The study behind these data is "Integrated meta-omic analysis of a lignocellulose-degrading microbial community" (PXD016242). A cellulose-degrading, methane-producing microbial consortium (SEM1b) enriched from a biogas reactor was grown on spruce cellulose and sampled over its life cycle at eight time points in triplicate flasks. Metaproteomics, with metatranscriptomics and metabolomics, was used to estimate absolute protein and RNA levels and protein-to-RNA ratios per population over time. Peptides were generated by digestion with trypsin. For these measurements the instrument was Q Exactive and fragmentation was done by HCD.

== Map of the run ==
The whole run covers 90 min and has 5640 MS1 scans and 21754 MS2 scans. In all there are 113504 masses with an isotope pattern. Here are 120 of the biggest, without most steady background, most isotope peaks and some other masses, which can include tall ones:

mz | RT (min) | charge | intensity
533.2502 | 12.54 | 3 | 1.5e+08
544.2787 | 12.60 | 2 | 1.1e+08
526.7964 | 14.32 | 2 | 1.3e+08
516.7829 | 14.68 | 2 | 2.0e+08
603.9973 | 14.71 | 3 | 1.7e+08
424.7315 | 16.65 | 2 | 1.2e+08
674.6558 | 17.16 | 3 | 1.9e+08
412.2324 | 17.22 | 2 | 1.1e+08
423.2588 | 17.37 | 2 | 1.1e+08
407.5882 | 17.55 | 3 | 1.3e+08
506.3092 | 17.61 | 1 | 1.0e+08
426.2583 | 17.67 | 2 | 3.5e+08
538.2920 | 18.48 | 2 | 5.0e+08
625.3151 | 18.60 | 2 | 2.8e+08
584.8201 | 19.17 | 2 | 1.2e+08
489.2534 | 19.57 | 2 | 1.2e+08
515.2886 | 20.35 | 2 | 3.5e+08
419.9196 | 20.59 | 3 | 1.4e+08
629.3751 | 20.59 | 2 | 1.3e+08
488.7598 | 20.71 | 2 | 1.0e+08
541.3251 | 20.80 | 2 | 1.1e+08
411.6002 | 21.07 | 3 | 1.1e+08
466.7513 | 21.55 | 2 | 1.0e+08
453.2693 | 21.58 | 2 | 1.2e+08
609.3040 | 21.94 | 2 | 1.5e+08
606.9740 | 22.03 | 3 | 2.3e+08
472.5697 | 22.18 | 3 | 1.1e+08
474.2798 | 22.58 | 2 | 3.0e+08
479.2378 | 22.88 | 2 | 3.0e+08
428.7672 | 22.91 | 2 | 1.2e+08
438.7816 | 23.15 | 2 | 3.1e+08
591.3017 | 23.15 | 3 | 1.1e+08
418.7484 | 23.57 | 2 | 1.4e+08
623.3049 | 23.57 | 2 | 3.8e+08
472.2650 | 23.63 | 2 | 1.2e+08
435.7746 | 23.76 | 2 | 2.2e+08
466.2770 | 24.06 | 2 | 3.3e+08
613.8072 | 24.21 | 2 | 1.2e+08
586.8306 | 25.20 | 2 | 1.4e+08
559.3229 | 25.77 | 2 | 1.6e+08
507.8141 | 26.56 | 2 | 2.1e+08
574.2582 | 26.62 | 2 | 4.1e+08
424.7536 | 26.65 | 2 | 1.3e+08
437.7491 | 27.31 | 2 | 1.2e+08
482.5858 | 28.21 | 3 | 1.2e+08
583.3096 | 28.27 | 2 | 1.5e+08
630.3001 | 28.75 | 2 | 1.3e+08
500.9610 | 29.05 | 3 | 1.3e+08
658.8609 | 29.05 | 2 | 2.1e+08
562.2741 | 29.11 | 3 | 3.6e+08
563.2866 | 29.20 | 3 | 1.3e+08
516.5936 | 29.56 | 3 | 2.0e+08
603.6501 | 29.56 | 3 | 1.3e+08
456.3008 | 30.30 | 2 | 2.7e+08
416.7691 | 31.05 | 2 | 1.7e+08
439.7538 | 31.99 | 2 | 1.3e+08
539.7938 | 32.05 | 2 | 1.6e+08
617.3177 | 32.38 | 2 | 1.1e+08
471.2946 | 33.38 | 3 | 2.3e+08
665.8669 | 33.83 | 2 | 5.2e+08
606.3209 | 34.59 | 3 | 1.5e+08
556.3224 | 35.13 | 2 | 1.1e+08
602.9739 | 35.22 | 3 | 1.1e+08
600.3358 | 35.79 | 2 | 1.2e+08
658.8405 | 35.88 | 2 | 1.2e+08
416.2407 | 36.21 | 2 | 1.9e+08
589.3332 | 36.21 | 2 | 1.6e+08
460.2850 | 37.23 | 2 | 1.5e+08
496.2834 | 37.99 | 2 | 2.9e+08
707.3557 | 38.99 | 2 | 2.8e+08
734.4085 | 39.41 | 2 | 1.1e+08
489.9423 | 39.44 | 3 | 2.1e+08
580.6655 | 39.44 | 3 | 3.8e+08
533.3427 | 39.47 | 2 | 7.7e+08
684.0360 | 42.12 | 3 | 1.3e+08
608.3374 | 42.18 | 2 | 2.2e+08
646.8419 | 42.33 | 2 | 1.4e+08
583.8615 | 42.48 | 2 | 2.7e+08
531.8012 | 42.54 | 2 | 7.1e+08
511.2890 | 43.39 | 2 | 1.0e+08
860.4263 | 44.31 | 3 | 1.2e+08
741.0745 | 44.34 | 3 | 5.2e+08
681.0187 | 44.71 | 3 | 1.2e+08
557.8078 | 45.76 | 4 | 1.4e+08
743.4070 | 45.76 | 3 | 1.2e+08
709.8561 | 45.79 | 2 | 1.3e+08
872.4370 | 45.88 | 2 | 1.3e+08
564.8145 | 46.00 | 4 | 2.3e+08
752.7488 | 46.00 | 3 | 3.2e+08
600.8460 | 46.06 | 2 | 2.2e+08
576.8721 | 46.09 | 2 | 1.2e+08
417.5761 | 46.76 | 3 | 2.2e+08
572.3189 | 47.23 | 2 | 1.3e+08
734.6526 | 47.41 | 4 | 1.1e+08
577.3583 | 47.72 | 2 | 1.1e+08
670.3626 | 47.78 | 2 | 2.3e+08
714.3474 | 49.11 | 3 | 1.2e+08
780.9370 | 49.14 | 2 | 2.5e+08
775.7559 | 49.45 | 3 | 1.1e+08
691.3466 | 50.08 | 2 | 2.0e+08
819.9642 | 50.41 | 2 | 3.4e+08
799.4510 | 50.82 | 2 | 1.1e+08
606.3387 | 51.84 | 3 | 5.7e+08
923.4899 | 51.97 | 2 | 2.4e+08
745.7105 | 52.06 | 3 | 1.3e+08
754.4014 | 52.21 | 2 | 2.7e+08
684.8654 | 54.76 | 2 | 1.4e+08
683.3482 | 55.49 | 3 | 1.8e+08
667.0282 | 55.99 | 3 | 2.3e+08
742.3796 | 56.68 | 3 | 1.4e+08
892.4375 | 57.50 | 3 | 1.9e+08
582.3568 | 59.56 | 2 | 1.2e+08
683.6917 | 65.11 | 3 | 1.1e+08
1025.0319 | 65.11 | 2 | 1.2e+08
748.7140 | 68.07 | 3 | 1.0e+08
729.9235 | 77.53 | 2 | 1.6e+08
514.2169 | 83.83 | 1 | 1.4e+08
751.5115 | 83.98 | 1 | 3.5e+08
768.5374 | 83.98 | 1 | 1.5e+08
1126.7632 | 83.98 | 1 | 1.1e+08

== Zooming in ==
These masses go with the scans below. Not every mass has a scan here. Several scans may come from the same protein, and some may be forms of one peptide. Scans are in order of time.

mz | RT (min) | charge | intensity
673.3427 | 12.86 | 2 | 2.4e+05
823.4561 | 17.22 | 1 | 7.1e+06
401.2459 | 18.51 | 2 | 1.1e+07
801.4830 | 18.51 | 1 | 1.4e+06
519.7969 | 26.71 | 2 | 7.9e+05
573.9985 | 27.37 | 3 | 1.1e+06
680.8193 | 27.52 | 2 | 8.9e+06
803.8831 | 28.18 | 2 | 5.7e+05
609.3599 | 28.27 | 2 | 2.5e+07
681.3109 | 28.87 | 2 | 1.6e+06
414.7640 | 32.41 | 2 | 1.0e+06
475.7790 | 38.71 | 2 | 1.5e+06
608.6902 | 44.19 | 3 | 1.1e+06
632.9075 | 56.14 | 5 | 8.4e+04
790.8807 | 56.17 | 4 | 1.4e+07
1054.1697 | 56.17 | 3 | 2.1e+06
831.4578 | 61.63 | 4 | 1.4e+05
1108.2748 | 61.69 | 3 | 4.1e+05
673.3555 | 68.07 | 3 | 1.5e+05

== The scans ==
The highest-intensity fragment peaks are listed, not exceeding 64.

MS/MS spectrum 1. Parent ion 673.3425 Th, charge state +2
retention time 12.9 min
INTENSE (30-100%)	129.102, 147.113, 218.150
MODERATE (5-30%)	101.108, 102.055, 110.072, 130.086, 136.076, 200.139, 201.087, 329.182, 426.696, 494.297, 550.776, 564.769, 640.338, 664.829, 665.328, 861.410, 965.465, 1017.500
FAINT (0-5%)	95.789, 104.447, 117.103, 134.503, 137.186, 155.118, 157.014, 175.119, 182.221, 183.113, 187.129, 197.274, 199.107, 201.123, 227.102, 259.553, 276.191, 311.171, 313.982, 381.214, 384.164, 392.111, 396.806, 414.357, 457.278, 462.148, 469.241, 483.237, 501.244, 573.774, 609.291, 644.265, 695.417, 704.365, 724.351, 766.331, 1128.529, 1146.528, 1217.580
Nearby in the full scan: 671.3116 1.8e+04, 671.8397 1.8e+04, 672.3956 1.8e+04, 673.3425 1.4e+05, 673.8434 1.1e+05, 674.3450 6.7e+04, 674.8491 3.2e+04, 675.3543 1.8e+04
Putative peptide: KAEGVHDDLYAK, probability 99%
Protein: Neutral ceramidase (COPRO5265_1503, B5Y681, Coprothermobacter proteolyticus)
Explained peaks:
129.10	y(1)-H2O
147.11	y(1)
218.15	y(2)
130.09	y(1)-NH3
136.08	imm. Y
426.70	b(8)(2+)
110.07	imm. H
329.18	b(3)
861.41	y(7)
564.77	b(10)(2+)
965.47	b(9)
200.14	b(2)
494.30	y(4)
101.11	a(1)
665.33	prec-NH3(2+)+i
201.09	int AE
1017.50	y(9)
102.06	imm. E
664.83	prec-NH3(2+)
573.77	y(10)(2+)
724.35	y(6)
1217.58	y(11)
1128.53	b(10)
183.11	b(2)-NH3
201.12	y(2)-NH3
311.17	b(3)-H2O
609.29	y(11)(2+)
483.24	b(9)(2+)
381.21	y(3)

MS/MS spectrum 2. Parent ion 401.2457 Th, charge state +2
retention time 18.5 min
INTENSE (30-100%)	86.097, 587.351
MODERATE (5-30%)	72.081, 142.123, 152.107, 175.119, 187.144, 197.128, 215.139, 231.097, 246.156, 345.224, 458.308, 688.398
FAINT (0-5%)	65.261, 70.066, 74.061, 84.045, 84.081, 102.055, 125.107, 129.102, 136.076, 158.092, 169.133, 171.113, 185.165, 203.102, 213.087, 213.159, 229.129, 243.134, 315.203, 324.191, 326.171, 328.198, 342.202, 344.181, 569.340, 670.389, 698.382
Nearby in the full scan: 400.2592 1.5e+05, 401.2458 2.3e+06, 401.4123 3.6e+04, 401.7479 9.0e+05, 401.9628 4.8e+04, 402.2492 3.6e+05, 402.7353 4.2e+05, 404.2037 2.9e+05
Putative peptide: LTEIAVR, probability 95%
Protein: Haloacid dehalogenase (DNK57_03735, A0A842YMV1, Methanothermobacter thermautotrophicus)
Explained peaks:
86.10	imm. L/I
587.35	y(5)
187.14	a(2)
458.31	y(4)
688.40	y(6)
345.22	y(3)
215.14	b(2)
197.13	b(2)-H2O
175.12	y(1)
72.08	imm. V
231.10	int TE
102.06	imm. E
203.10	int TE-CO
74.06	imm. T
326.17	b(3)-H2O
569.34	y(5)-H2O
344.18	b(3)
243.13	int EI
328.20	y(3)-NH3
158.09	y(1)-NH3
84.05	imm. E-H2O
213.09	int TE-H2O
171.11	int AV
670.39	y(6)-H2O

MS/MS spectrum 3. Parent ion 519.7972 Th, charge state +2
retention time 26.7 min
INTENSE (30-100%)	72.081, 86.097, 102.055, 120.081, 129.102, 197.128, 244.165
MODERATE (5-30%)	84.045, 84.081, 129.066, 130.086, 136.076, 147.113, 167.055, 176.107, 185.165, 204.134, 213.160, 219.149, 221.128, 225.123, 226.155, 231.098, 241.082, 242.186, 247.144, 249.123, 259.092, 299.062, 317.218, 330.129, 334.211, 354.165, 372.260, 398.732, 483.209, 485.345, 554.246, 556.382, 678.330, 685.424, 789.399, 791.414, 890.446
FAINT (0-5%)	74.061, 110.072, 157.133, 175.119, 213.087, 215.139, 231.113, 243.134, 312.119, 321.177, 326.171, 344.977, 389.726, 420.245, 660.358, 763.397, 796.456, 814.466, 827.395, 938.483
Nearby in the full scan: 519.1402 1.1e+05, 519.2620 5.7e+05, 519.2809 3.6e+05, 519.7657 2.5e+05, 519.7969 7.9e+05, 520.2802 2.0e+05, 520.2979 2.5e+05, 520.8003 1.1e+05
Putative peptide: (-17.03)-QIEEALKPK, probability 99%
Protein: Neutral ceramidase (COPRO5265_1503, B5Y681, Coprothermobacter proteolyticus)
Explained peaks:
86.10	imm. L/I
129.10	y(1)-H2O
197.13	a(2)
244.17	y(2)
102.06	imm. E
84.08	imm. K-NH3
225.12	b(2)
147.11	y(1)
556.38	y(5)
84.05	a(1)
372.26	y(3)
226.16	y(2)-H2O
398.73	y(7)-H2O(2+)
483.21	b(4)
354.17	b(3)
685.42	y(6)
485.35	y(4)
330.13	int EEA
130.09	y(1)-NH3
554.25	b(5)
334.21	y(6)-H2O(2+)
312.12	int EEA-H2O
814.47	y(7)
326.17	a(3)
796.46	y(7)-H2O

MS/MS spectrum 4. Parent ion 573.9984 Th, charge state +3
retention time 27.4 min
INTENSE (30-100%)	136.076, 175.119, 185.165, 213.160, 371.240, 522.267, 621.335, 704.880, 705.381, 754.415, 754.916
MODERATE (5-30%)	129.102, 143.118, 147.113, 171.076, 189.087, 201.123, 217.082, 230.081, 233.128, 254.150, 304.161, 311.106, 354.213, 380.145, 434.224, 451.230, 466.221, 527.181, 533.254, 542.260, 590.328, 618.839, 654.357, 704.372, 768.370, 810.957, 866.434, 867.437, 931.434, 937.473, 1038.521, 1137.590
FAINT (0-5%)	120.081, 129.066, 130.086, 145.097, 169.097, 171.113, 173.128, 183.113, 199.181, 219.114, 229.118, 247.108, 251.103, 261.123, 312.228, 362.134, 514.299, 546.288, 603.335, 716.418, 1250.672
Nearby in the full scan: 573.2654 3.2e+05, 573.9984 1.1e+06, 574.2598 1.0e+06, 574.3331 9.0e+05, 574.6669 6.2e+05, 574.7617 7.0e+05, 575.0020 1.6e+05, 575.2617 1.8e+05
Putative peptide: VLVTAGPTREPIDPVR, probability 99%
Protein: Coenzyme A biosynthesis bifunctional protein CoaBC (coaBC, A3DF16, Acetivibrio thermocellus)
Explained peaks:
371.24	y(3)
185.17	a(2)
213.16	b(2)
754.92	y(14)(2+)+i
705.38	y(13)(2+)+i
754.42	y(14)(2+)
704.88	y(13)(2+)
175.12	y(1)
618.84	y(11)(2+)
654.36	y(12)(2+)
810.96	y(15)(2+)
590.33	y(10)(2+)
354.21	y(3)-NH3
312.23	b(3)
Likely also present: TDYM(+15.99)VAFER/2 at m/z 574.26, with b(2) 217.08, y(2) 304.16, b(3) 380.15, y(3) 451.23, y(4) 522.27, b(4) 527.18, y(5) 621.34, y(6) 768.37, y(7) 931.43

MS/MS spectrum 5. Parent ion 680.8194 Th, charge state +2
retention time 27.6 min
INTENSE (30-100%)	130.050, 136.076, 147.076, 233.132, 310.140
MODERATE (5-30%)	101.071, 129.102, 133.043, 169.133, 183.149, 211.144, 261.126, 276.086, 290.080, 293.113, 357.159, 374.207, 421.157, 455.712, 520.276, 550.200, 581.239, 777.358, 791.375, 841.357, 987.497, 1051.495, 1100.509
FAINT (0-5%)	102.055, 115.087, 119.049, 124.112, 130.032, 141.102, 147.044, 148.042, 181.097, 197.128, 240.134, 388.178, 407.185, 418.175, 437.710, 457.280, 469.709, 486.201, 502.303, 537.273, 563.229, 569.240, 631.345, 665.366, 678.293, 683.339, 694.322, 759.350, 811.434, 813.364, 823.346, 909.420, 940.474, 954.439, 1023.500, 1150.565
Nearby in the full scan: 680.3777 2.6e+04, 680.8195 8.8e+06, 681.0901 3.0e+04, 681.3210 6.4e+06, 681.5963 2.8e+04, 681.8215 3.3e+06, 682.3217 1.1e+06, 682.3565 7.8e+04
Putative peptide: M(+15.99)LC(+57.02)EKYPLYQ, probability 99%
Protein: Serine hydroxymethyltransferase (glyA, A3DEB1, Acetivibrio thermocellus)
Explained peaks:
147.08	y(1)
136.08	imm. Y
233.13	a(2)
310.14	y(2)
130.05	y(1)-NH3
261.13	b(2)
520.28	y(4)
841.36	b(6)
374.21	int YPL
421.16	b(3)
211.14	int PL
1051.50	b(8)
183.15	int PL-CO
293.11	y(2)-NH3
581.24	int C(+57.02)EKY
133.04	imm. C(cam)
290.08	int C(+57.02)E
777.36	b(6)-CH4SO
550.20	b(4)
1100.51	y(8)
987.50	b(8)-CH4SO
357.16	b(3)-CH4SO
101.07	imm. Q
683.34	y(5)
678.29	b(5)
418.18	int C(+57.02)EK
469.71	b(7)(2+)
197.13	b(2)-CH4SO
823.35	b(6)-H2O
813.36	a(6)
1023.50	a(8)
486.20	b(4)-CH4SO
502.30	int KYPL
537.27	int YPLY
811.43	y(6)
1150.57	b(9)-CH4SO
940.47	y(7)
102.06	imm. E

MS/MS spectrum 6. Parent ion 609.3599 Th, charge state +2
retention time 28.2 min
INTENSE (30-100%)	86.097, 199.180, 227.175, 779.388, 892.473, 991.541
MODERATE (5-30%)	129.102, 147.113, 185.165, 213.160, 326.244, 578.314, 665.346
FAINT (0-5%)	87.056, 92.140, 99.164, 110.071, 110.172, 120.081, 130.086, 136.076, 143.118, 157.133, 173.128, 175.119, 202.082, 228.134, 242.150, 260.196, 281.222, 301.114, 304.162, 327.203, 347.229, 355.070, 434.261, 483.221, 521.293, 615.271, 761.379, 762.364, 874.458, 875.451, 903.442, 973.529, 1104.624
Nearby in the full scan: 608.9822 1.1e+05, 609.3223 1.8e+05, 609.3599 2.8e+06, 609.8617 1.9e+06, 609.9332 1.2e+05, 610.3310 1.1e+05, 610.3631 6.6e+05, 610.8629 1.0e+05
Putative peptide: ILVINSGSSSLK, probability 99%
Protein: Acetate kinase (ackA, L7VPA4, Thermoclostridium stercorarium)
Explained peaks:
86.10	imm. L/I
227.18	b(2)
199.18	a(2)
892.47	y(9)
779.39	y(8)
991.54	y(10)
185.17	int LV-CO
326.24	b(3)
665.35	y(7)
213.16	int LV
129.10	y(1)-H2O
578.31	y(6)
147.11	y(1)
1104.62	y(11)
434.26	y(4)
875.45	y(9)-NH3
347.23	y(3)
762.36	y(8)-NH3
228.13	int IN
761.38	y(8)-H2O
130.09	y(1)-NH3
973.53	y(10)-H2O
260.20	y(2)
521.29	y(5)
327.20	int VIN
874.46	y(9)-H2O
202.08	int NS
87.06	imm. N

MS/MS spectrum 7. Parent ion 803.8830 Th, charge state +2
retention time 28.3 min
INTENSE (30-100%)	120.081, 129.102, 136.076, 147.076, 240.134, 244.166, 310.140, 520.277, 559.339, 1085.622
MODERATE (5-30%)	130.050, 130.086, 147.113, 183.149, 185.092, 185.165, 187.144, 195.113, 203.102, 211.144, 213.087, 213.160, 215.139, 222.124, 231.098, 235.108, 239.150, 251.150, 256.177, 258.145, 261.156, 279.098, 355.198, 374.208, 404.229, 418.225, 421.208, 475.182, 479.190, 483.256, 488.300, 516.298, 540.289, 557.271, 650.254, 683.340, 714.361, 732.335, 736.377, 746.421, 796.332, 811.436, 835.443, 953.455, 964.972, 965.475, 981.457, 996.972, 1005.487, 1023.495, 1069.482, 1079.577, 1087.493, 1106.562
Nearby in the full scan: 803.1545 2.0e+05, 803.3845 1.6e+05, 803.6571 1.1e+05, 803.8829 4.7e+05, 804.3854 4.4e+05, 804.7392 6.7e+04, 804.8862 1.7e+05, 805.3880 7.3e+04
Against scan 5, the neutral mass is about 246.13 Da heavier. Recurring here: that scan's y(1), y(2), y(4), y(5) and y(6). Shifted by that mass: that scan's b(4) to 796.33 (b(6) here), b(6) to 1087.49 (b(8) here).
Putative peptide: VRM(+15.99)LC(+47.98)EKYPLYQ, probability 90%
Protein: Serine hydroxymethyltransferase (glyA, A3DEB1, Acetivibrio thermocellus)
Explained peaks:
136.08	imm. Y
310.14	y(2)
520.28	y(4)
147.08	y(1)
374.21	int YPL
516.30	b(4)
796.33	b(6)
239.15	b(2)-NH3
256.18	b(2)
1087.49	b(8)
130.05	y(1)-NH3
1023.50	b(8)-CH4SO
683.34	y(5)
488.30	a(4)
811.44	y(6)
421.21	int EKY
732.34	b(6)-CH4SO
1069.48	b(8)-H2O

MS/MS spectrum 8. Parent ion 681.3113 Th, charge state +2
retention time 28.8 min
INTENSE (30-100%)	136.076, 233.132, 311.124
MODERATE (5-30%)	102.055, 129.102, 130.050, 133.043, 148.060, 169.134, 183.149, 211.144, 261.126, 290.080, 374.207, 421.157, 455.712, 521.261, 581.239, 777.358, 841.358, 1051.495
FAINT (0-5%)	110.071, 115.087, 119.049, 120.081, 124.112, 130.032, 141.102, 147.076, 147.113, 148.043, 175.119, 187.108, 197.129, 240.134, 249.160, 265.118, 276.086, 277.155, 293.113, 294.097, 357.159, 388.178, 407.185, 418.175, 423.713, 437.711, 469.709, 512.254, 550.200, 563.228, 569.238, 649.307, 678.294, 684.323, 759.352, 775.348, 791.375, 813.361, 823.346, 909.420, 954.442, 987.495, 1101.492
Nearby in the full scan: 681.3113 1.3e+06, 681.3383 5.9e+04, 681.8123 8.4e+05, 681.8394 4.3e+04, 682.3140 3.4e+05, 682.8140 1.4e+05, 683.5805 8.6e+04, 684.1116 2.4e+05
Compared with scan 5, this peptide measures about 0.98 Da heavier. Recurring here: scan 5's b(2), b(3), b(4), b(5), b(6), b(7)(2+) and b(8). Moved by the same mass: scan 5's y(1) to 148.06, y(2) to 311.12, y(4) to 521.26, y(5) to 684.32, y(8) to 1101.49.
Putative peptide: M(+15.99)LC(+57.02)EKYPLYQ(+0.98), probability 99%
Protein: Serine hydroxymethyltransferase (glyA, A3DEB1, Acetivibrio thermocellus)
Explained peaks:
136.08	imm. Y
233.13	a(2)
311.12	y(2)
148.06	y(1)
841.36	b(6)
261.13	b(2)
211.14	int PL
183.15	int PL-CO
521.26	y(4)
421.16	b(3)
1051.50	b(8)
581.24	int C(+57.02)EKY
133.04	imm. C(cam)
130.05	y(1)-H2O
290.08	int C(+57.02)E
374.21	int YPL
777.36	b(6)-CH4SO
102.06	imm. E
678.29	b(5)
469.71	b(7)(2+)
418.18	int C(+57.02)EK
987.50	b(8)-CH4SO
550.20	b(4)
357.16	b(3)-CH4SO
1101.49	y(8)
823.35	b(6)-H2O
197.13	b(2)-CH4SO
684.32	y(5)
277.16	int LY
249.16	int LY-CO
293.11	y(2)-H2O
813.36	a(6)
649.31	prec-CH4SO(2+)
407.19	y(3)-NH3
294.10	y(2)-NH3

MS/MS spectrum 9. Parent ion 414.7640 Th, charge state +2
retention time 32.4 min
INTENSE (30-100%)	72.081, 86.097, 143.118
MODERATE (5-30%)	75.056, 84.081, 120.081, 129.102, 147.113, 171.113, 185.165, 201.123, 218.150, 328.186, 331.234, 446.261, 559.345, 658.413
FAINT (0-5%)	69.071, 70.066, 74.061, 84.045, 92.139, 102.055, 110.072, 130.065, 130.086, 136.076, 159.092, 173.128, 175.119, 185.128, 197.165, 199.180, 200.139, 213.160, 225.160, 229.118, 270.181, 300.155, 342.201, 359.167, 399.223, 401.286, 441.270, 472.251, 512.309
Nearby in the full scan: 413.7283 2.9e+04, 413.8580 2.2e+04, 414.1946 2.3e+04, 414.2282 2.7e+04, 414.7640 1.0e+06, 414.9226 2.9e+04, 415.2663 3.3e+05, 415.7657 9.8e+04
Putative peptide: (+42.01)-KVLEGLK, probability 25%; (+42.01)-KVIEGIK, probability 25%; K(+42.01)VLEGLK, probability 25%; LVGDLIAK, probability 5%
Protein: Glycine cleavage system H protein (gcvH, B5Y8S2, Coprothermobacter proteolyticus), if the peptide is right
Explained peaks (top candidate):
143.12	a(1)
86.10	imm. L/I
72.08	imm. V
171.11	b(1)
658.41	y(6)
559.35	y(5)
446.26	y(4)
147.11	y(1)
185.17	int VL-CO
129.10	y(1)-H2O
84.08	imm. K-NH3
213.16	int VL
130.09	y(1)-NH3
342.20	int VLE
399.22	int VLEG
300.16	int LEG
270.18	b(2)
512.31	b(4)
102.06	imm. E
84.05	imm. E-H2O

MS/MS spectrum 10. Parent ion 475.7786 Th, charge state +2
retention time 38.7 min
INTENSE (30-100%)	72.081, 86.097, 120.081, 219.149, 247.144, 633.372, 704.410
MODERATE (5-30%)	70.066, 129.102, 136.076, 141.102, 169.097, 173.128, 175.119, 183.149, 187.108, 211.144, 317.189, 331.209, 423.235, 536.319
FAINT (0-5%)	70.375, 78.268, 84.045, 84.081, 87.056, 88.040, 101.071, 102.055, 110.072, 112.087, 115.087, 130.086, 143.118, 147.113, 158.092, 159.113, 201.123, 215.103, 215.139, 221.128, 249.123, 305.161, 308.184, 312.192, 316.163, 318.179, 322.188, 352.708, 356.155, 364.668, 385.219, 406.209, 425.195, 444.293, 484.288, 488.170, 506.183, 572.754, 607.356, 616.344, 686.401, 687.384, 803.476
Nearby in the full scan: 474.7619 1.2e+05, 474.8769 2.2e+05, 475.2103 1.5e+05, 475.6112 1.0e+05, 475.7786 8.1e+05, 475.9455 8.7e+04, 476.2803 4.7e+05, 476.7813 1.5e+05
Putative peptide: FVAPLTFR, probability 99%
Protein: Coenzyme A biosynthesis bifunctional protein CoaBC (coaBC, A3DF16, Acetivibrio thermocellus)
Explained peaks:
120.08	imm. F
72.08	imm. V
219.15	a(2)
633.37	y(5)
704.41	y(6)
247.14	b(2)
86.10	imm. L/I
70.07	imm. P
317.19	y(5)(2+)
175.12	y(1)
536.32	y(4)
423.24	y(3)
169.10	int AP
183.15	int PL-CO
141.10	int AP-CO
211.14	int PL
803.48	y(7)
158.09	y(1)-NH3
352.71	y(6)(2+)
318.18	b(3)
112.09	imm. R-NH3
308.18	y(5)-H2O(2+)
616.34	y(5)-NH3
687.38	y(6)-NH3
322.19	y(2)
406.21	y(3)-NH3
312.19	int PLT
686.40	y(6)-H2O
221.13	int TF-CO
249.12	int TF
215.14	int LT
305.16	y(2)-NH3

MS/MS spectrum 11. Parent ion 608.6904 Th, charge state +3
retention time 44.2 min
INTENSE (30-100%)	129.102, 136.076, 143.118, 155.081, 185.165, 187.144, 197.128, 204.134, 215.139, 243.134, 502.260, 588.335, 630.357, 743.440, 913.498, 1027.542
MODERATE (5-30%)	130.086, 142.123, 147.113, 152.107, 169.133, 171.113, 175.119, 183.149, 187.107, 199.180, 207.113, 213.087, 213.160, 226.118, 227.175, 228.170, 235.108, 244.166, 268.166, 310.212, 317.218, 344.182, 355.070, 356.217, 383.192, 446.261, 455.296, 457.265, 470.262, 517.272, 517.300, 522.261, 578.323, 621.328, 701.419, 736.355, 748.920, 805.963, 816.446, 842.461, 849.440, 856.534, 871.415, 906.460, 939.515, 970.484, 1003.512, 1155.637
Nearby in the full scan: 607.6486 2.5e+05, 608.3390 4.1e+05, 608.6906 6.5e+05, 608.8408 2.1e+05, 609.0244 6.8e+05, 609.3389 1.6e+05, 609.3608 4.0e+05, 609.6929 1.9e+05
Putative peptide: LTLELVKNPDIAAELGK, probability 99%
Protein: Coenzyme A biosynthesis bifunctional protein CoaBC (coaBC, A3DF16, Acetivibrio thermocellus)
Explained peaks:
129.10	y(1)-H2O
215.14	b(2)
187.14	a(2)
913.50	y(9)
588.34	y(6)
197.13	b(2)-H2O
1027.54	y(10)
204.13	y(2)
317.22	y(3)
147.11	y(1)
310.21	b(3)-H2O
356.22	int LEL
701.42	y(7)
578.32	y(11)(2+)
1155.64	y(11)
344.18	int TLE
517.30	y(5)
130.09	y(1)-NH3
457.27	b(4)
748.92	y(14)(2+)
446.26	y(4)
816.45	y(8)
187.11	y(2)-NH3
455.30	int LVKN
Likely also present: VLPGIDVLM(+15.99)DK/2 at m/z 608.34, with b(2) 213.16, y(4) 522.26, y(5) 621.33, y(6) 736.36, y(7) 849.44, y(8) 906.46, y(9) 1003.51

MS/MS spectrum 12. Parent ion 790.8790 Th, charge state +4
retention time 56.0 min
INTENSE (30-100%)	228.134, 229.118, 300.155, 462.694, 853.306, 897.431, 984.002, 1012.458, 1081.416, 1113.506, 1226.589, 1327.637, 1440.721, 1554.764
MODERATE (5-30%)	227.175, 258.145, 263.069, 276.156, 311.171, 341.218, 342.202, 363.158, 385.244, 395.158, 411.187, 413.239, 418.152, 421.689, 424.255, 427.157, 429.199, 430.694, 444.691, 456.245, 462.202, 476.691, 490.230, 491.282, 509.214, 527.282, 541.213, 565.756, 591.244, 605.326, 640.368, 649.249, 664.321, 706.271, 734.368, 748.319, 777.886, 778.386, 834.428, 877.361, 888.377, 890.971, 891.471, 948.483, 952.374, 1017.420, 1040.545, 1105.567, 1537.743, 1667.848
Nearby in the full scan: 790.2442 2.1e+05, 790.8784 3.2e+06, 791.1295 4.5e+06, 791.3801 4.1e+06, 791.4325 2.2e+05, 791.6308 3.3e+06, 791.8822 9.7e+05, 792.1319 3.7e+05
Putative peptide: GM(+15.99)KEEDM(+15.99)VEIADLINLTITDYENSKEK, probability 99%
Protein: Serine hydroxymethyltransferase (glyA, A3DEB1, Acetivibrio thermocellus)
Explained peaks:
1113.51	y(9)
1327.64	y(11)
300.16	int IAD
1226.59	y(10)
1554.76	y(13)
853.31	b(7)
1081.42	b(9)
897.43	y(7)
228.13	int IN
1012.46	y(8)
229.12	int VE
984.00	y(17)(2+)
1440.72	y(12)
427.16	b(7)(2+)
413.24	int VEIA
952.37	b(8)
541.21	b(9)(2+)
778.39	y(13)(2+)+i
948.48	y(16)(2+)
834.43	y(14)(2+)
605.33	y(5)
777.89	y(13)(2+)
706.27	b(6)
476.69	b(8)(2+)
1040.55	y(18)(2+)
1017.42	b(9)-CH4SO
341.22	int LIN
418.15	b(7)-H2O(2+)
734.37	y(6)
456.25	int DLIN
342.20	int VEI
1537.74	y(13)-NH3
263.07	int DM(+15.99)
491.28	y(4)
891.47	y(15)(2+)+i
591.24	b(5)
888.38	b(8)-CH4SO
1667.85	y(14)
276.16	y(2)
664.32	y(11)(2+)
429.20	int EIAD
890.97	y(15)(2+)
258.15	y(2)-H2O
462.20	b(4)
227.18	int LI

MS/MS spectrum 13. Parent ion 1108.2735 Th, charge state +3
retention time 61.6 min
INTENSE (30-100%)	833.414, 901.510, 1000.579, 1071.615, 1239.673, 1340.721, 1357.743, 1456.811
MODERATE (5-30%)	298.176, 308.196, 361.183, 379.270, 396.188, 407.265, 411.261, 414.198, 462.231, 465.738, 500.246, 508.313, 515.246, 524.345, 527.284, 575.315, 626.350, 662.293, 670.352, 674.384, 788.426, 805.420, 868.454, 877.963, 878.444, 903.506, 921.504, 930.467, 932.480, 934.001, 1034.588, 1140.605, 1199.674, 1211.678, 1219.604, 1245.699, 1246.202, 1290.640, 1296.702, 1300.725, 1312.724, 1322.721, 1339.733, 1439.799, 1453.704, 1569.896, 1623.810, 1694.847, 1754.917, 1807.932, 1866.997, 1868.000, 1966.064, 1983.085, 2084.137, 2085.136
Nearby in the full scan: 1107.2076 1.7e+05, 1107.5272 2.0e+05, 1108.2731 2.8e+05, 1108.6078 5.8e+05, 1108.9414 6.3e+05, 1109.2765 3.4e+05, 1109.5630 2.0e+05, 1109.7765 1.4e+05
Putative peptide: no confident match

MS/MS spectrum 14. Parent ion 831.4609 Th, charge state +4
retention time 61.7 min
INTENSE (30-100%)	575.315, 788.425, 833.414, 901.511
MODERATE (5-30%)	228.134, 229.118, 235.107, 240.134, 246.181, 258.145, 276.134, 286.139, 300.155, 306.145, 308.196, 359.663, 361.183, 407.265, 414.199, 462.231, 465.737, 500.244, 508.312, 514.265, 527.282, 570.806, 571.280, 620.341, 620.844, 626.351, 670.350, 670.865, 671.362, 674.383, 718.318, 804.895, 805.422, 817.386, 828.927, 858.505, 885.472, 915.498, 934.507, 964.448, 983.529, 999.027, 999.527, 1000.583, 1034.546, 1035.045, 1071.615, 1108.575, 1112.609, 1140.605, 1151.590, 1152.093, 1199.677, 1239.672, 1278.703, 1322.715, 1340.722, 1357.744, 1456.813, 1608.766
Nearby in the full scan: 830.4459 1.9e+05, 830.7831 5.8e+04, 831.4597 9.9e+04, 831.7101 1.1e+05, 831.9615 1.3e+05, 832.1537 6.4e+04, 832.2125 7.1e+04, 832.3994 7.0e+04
Putative peptide: unassigned

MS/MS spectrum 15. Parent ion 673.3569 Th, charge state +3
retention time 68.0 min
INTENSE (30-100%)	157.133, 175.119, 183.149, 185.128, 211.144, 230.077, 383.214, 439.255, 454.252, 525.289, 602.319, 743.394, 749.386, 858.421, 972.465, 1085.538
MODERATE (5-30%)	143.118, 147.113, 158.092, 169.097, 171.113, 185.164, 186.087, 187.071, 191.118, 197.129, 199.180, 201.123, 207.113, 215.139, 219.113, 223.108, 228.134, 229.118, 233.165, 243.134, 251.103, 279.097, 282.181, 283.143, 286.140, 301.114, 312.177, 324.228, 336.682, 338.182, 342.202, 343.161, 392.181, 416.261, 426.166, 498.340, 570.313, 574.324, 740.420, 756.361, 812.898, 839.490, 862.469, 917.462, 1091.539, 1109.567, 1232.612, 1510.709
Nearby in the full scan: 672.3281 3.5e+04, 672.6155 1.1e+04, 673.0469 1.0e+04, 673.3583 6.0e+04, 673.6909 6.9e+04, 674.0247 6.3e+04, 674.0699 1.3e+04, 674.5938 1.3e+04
Putative peptide: LAPLLDYFINDAFAAAHR, probability 99%
Protein: Phosphoglycerate kinase (pgk, O27121, Methanothermobacter thermautotrophicus)
Explained peaks:
525.29	y(5)
183.15	int PL-CO
211.14	int PL
175.12	y(1)
972.47	y(9)
454.25	y(4)
157.13	a(2)
749.39	int PLLDYF
743.39	y(7)
439.26	int PLLD
185.13	b(2)
858.42	y(8)
383.21	y(3)
1085.54	y(10)
602.32	int PLLDY
230.08	int ND
201.12	int LD-CO
343.16	int IND
324.23	int PLL
228.13	int IN
229.12	int LD
251.10	int DY-CO
336.68	y(6)(2+)
301.11	int NDA
158.09	y(1)-NH3
279.10	int DY
342.20	int LLD
1510.71	y(13)
282.18	b(3)
1232.61	y(11)
191.12	int AF-CO
312.18	y(2)
426.17	int DYF
392.18	int LDY
917.46	y(16)(2+)
187.07	int DA
169.10	int AP
219.11	int AF

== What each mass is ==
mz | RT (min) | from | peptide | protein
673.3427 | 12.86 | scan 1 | KAEGVHDDLYAK | Neutral ceramidase (B5Y681)
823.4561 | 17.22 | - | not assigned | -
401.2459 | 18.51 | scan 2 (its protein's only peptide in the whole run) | LTEIAVR | Haloacid dehalogenase (A0A842YMV1) (rests on one peptide)
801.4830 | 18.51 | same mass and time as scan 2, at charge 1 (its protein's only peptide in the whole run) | LTEIAVR | Haloacid dehalogenase (A0A842YMV1) (rests on one peptide)
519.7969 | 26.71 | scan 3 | (-17.03)-QIEEALKPK | Neutral ceramidase (B5Y681)
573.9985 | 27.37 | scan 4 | VLVTAGPTREPIDPVR | coaBC
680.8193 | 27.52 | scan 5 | M(+15.99)LC(+57.02)EKYPLYQ | glyA
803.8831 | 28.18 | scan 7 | VRM(+15.99)LC(+47.98)EKYPLYQ | glyA
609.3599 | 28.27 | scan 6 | ILVINSGSSSLK | ackA
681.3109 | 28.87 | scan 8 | M(+15.99)LC(+57.02)EKYPLYQ(+0.98) | glyA
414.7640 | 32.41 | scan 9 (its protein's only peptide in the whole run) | (+42.01)-KVLEGLK (only a guess) | gcvH, if the peptide is right (rests on one peptide)
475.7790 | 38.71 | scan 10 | FVAPLTFR | coaBC
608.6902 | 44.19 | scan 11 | LTLELVKNPDIAAELGK | coaBC
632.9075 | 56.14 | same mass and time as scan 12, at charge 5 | GM(+15.99)KEEDM(+15.99)VEIADLINLTITDYENSKEK | glyA
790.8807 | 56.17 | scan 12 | GM(+15.99)KEEDM(+15.99)VEIADLINLTITDYENSKEK | glyA
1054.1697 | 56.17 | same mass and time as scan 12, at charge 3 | GM(+15.99)KEEDM(+15.99)VEIADLINLTITDYENSKEK | glyA
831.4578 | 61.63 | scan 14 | not assigned | -
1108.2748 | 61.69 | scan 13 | not assigned | -
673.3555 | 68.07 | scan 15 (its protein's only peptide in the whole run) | LAPLLDYFINDAFAAAHR | pgk (rests on one peptide)

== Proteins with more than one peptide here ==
- Scans 1 and 3: 2 peptides of Neutral ceramidase (COPRO5265_1503, B5Y681, Coprothermobacter proteolyticus). These scans cover residues 27-38 and 372-380 of its 434 residues.
- Scans 4, 10 and 11: 3 peptides of Coenzyme A biosynthesis bifunctional protein CoaBC (coaBC, A3DF16, Acetivibrio thermocellus). These scans cover residues 45-52, 190-205 and 296-312 of its 398 residues.
- Scans 5, 7, 8 and 12: 3 peptides of Serine hydroxymethyltransferase (glyA, A3DEB1, Acetivibrio thermocellus). These scans cover residues 370-396 and 401-412 of its 412 residues.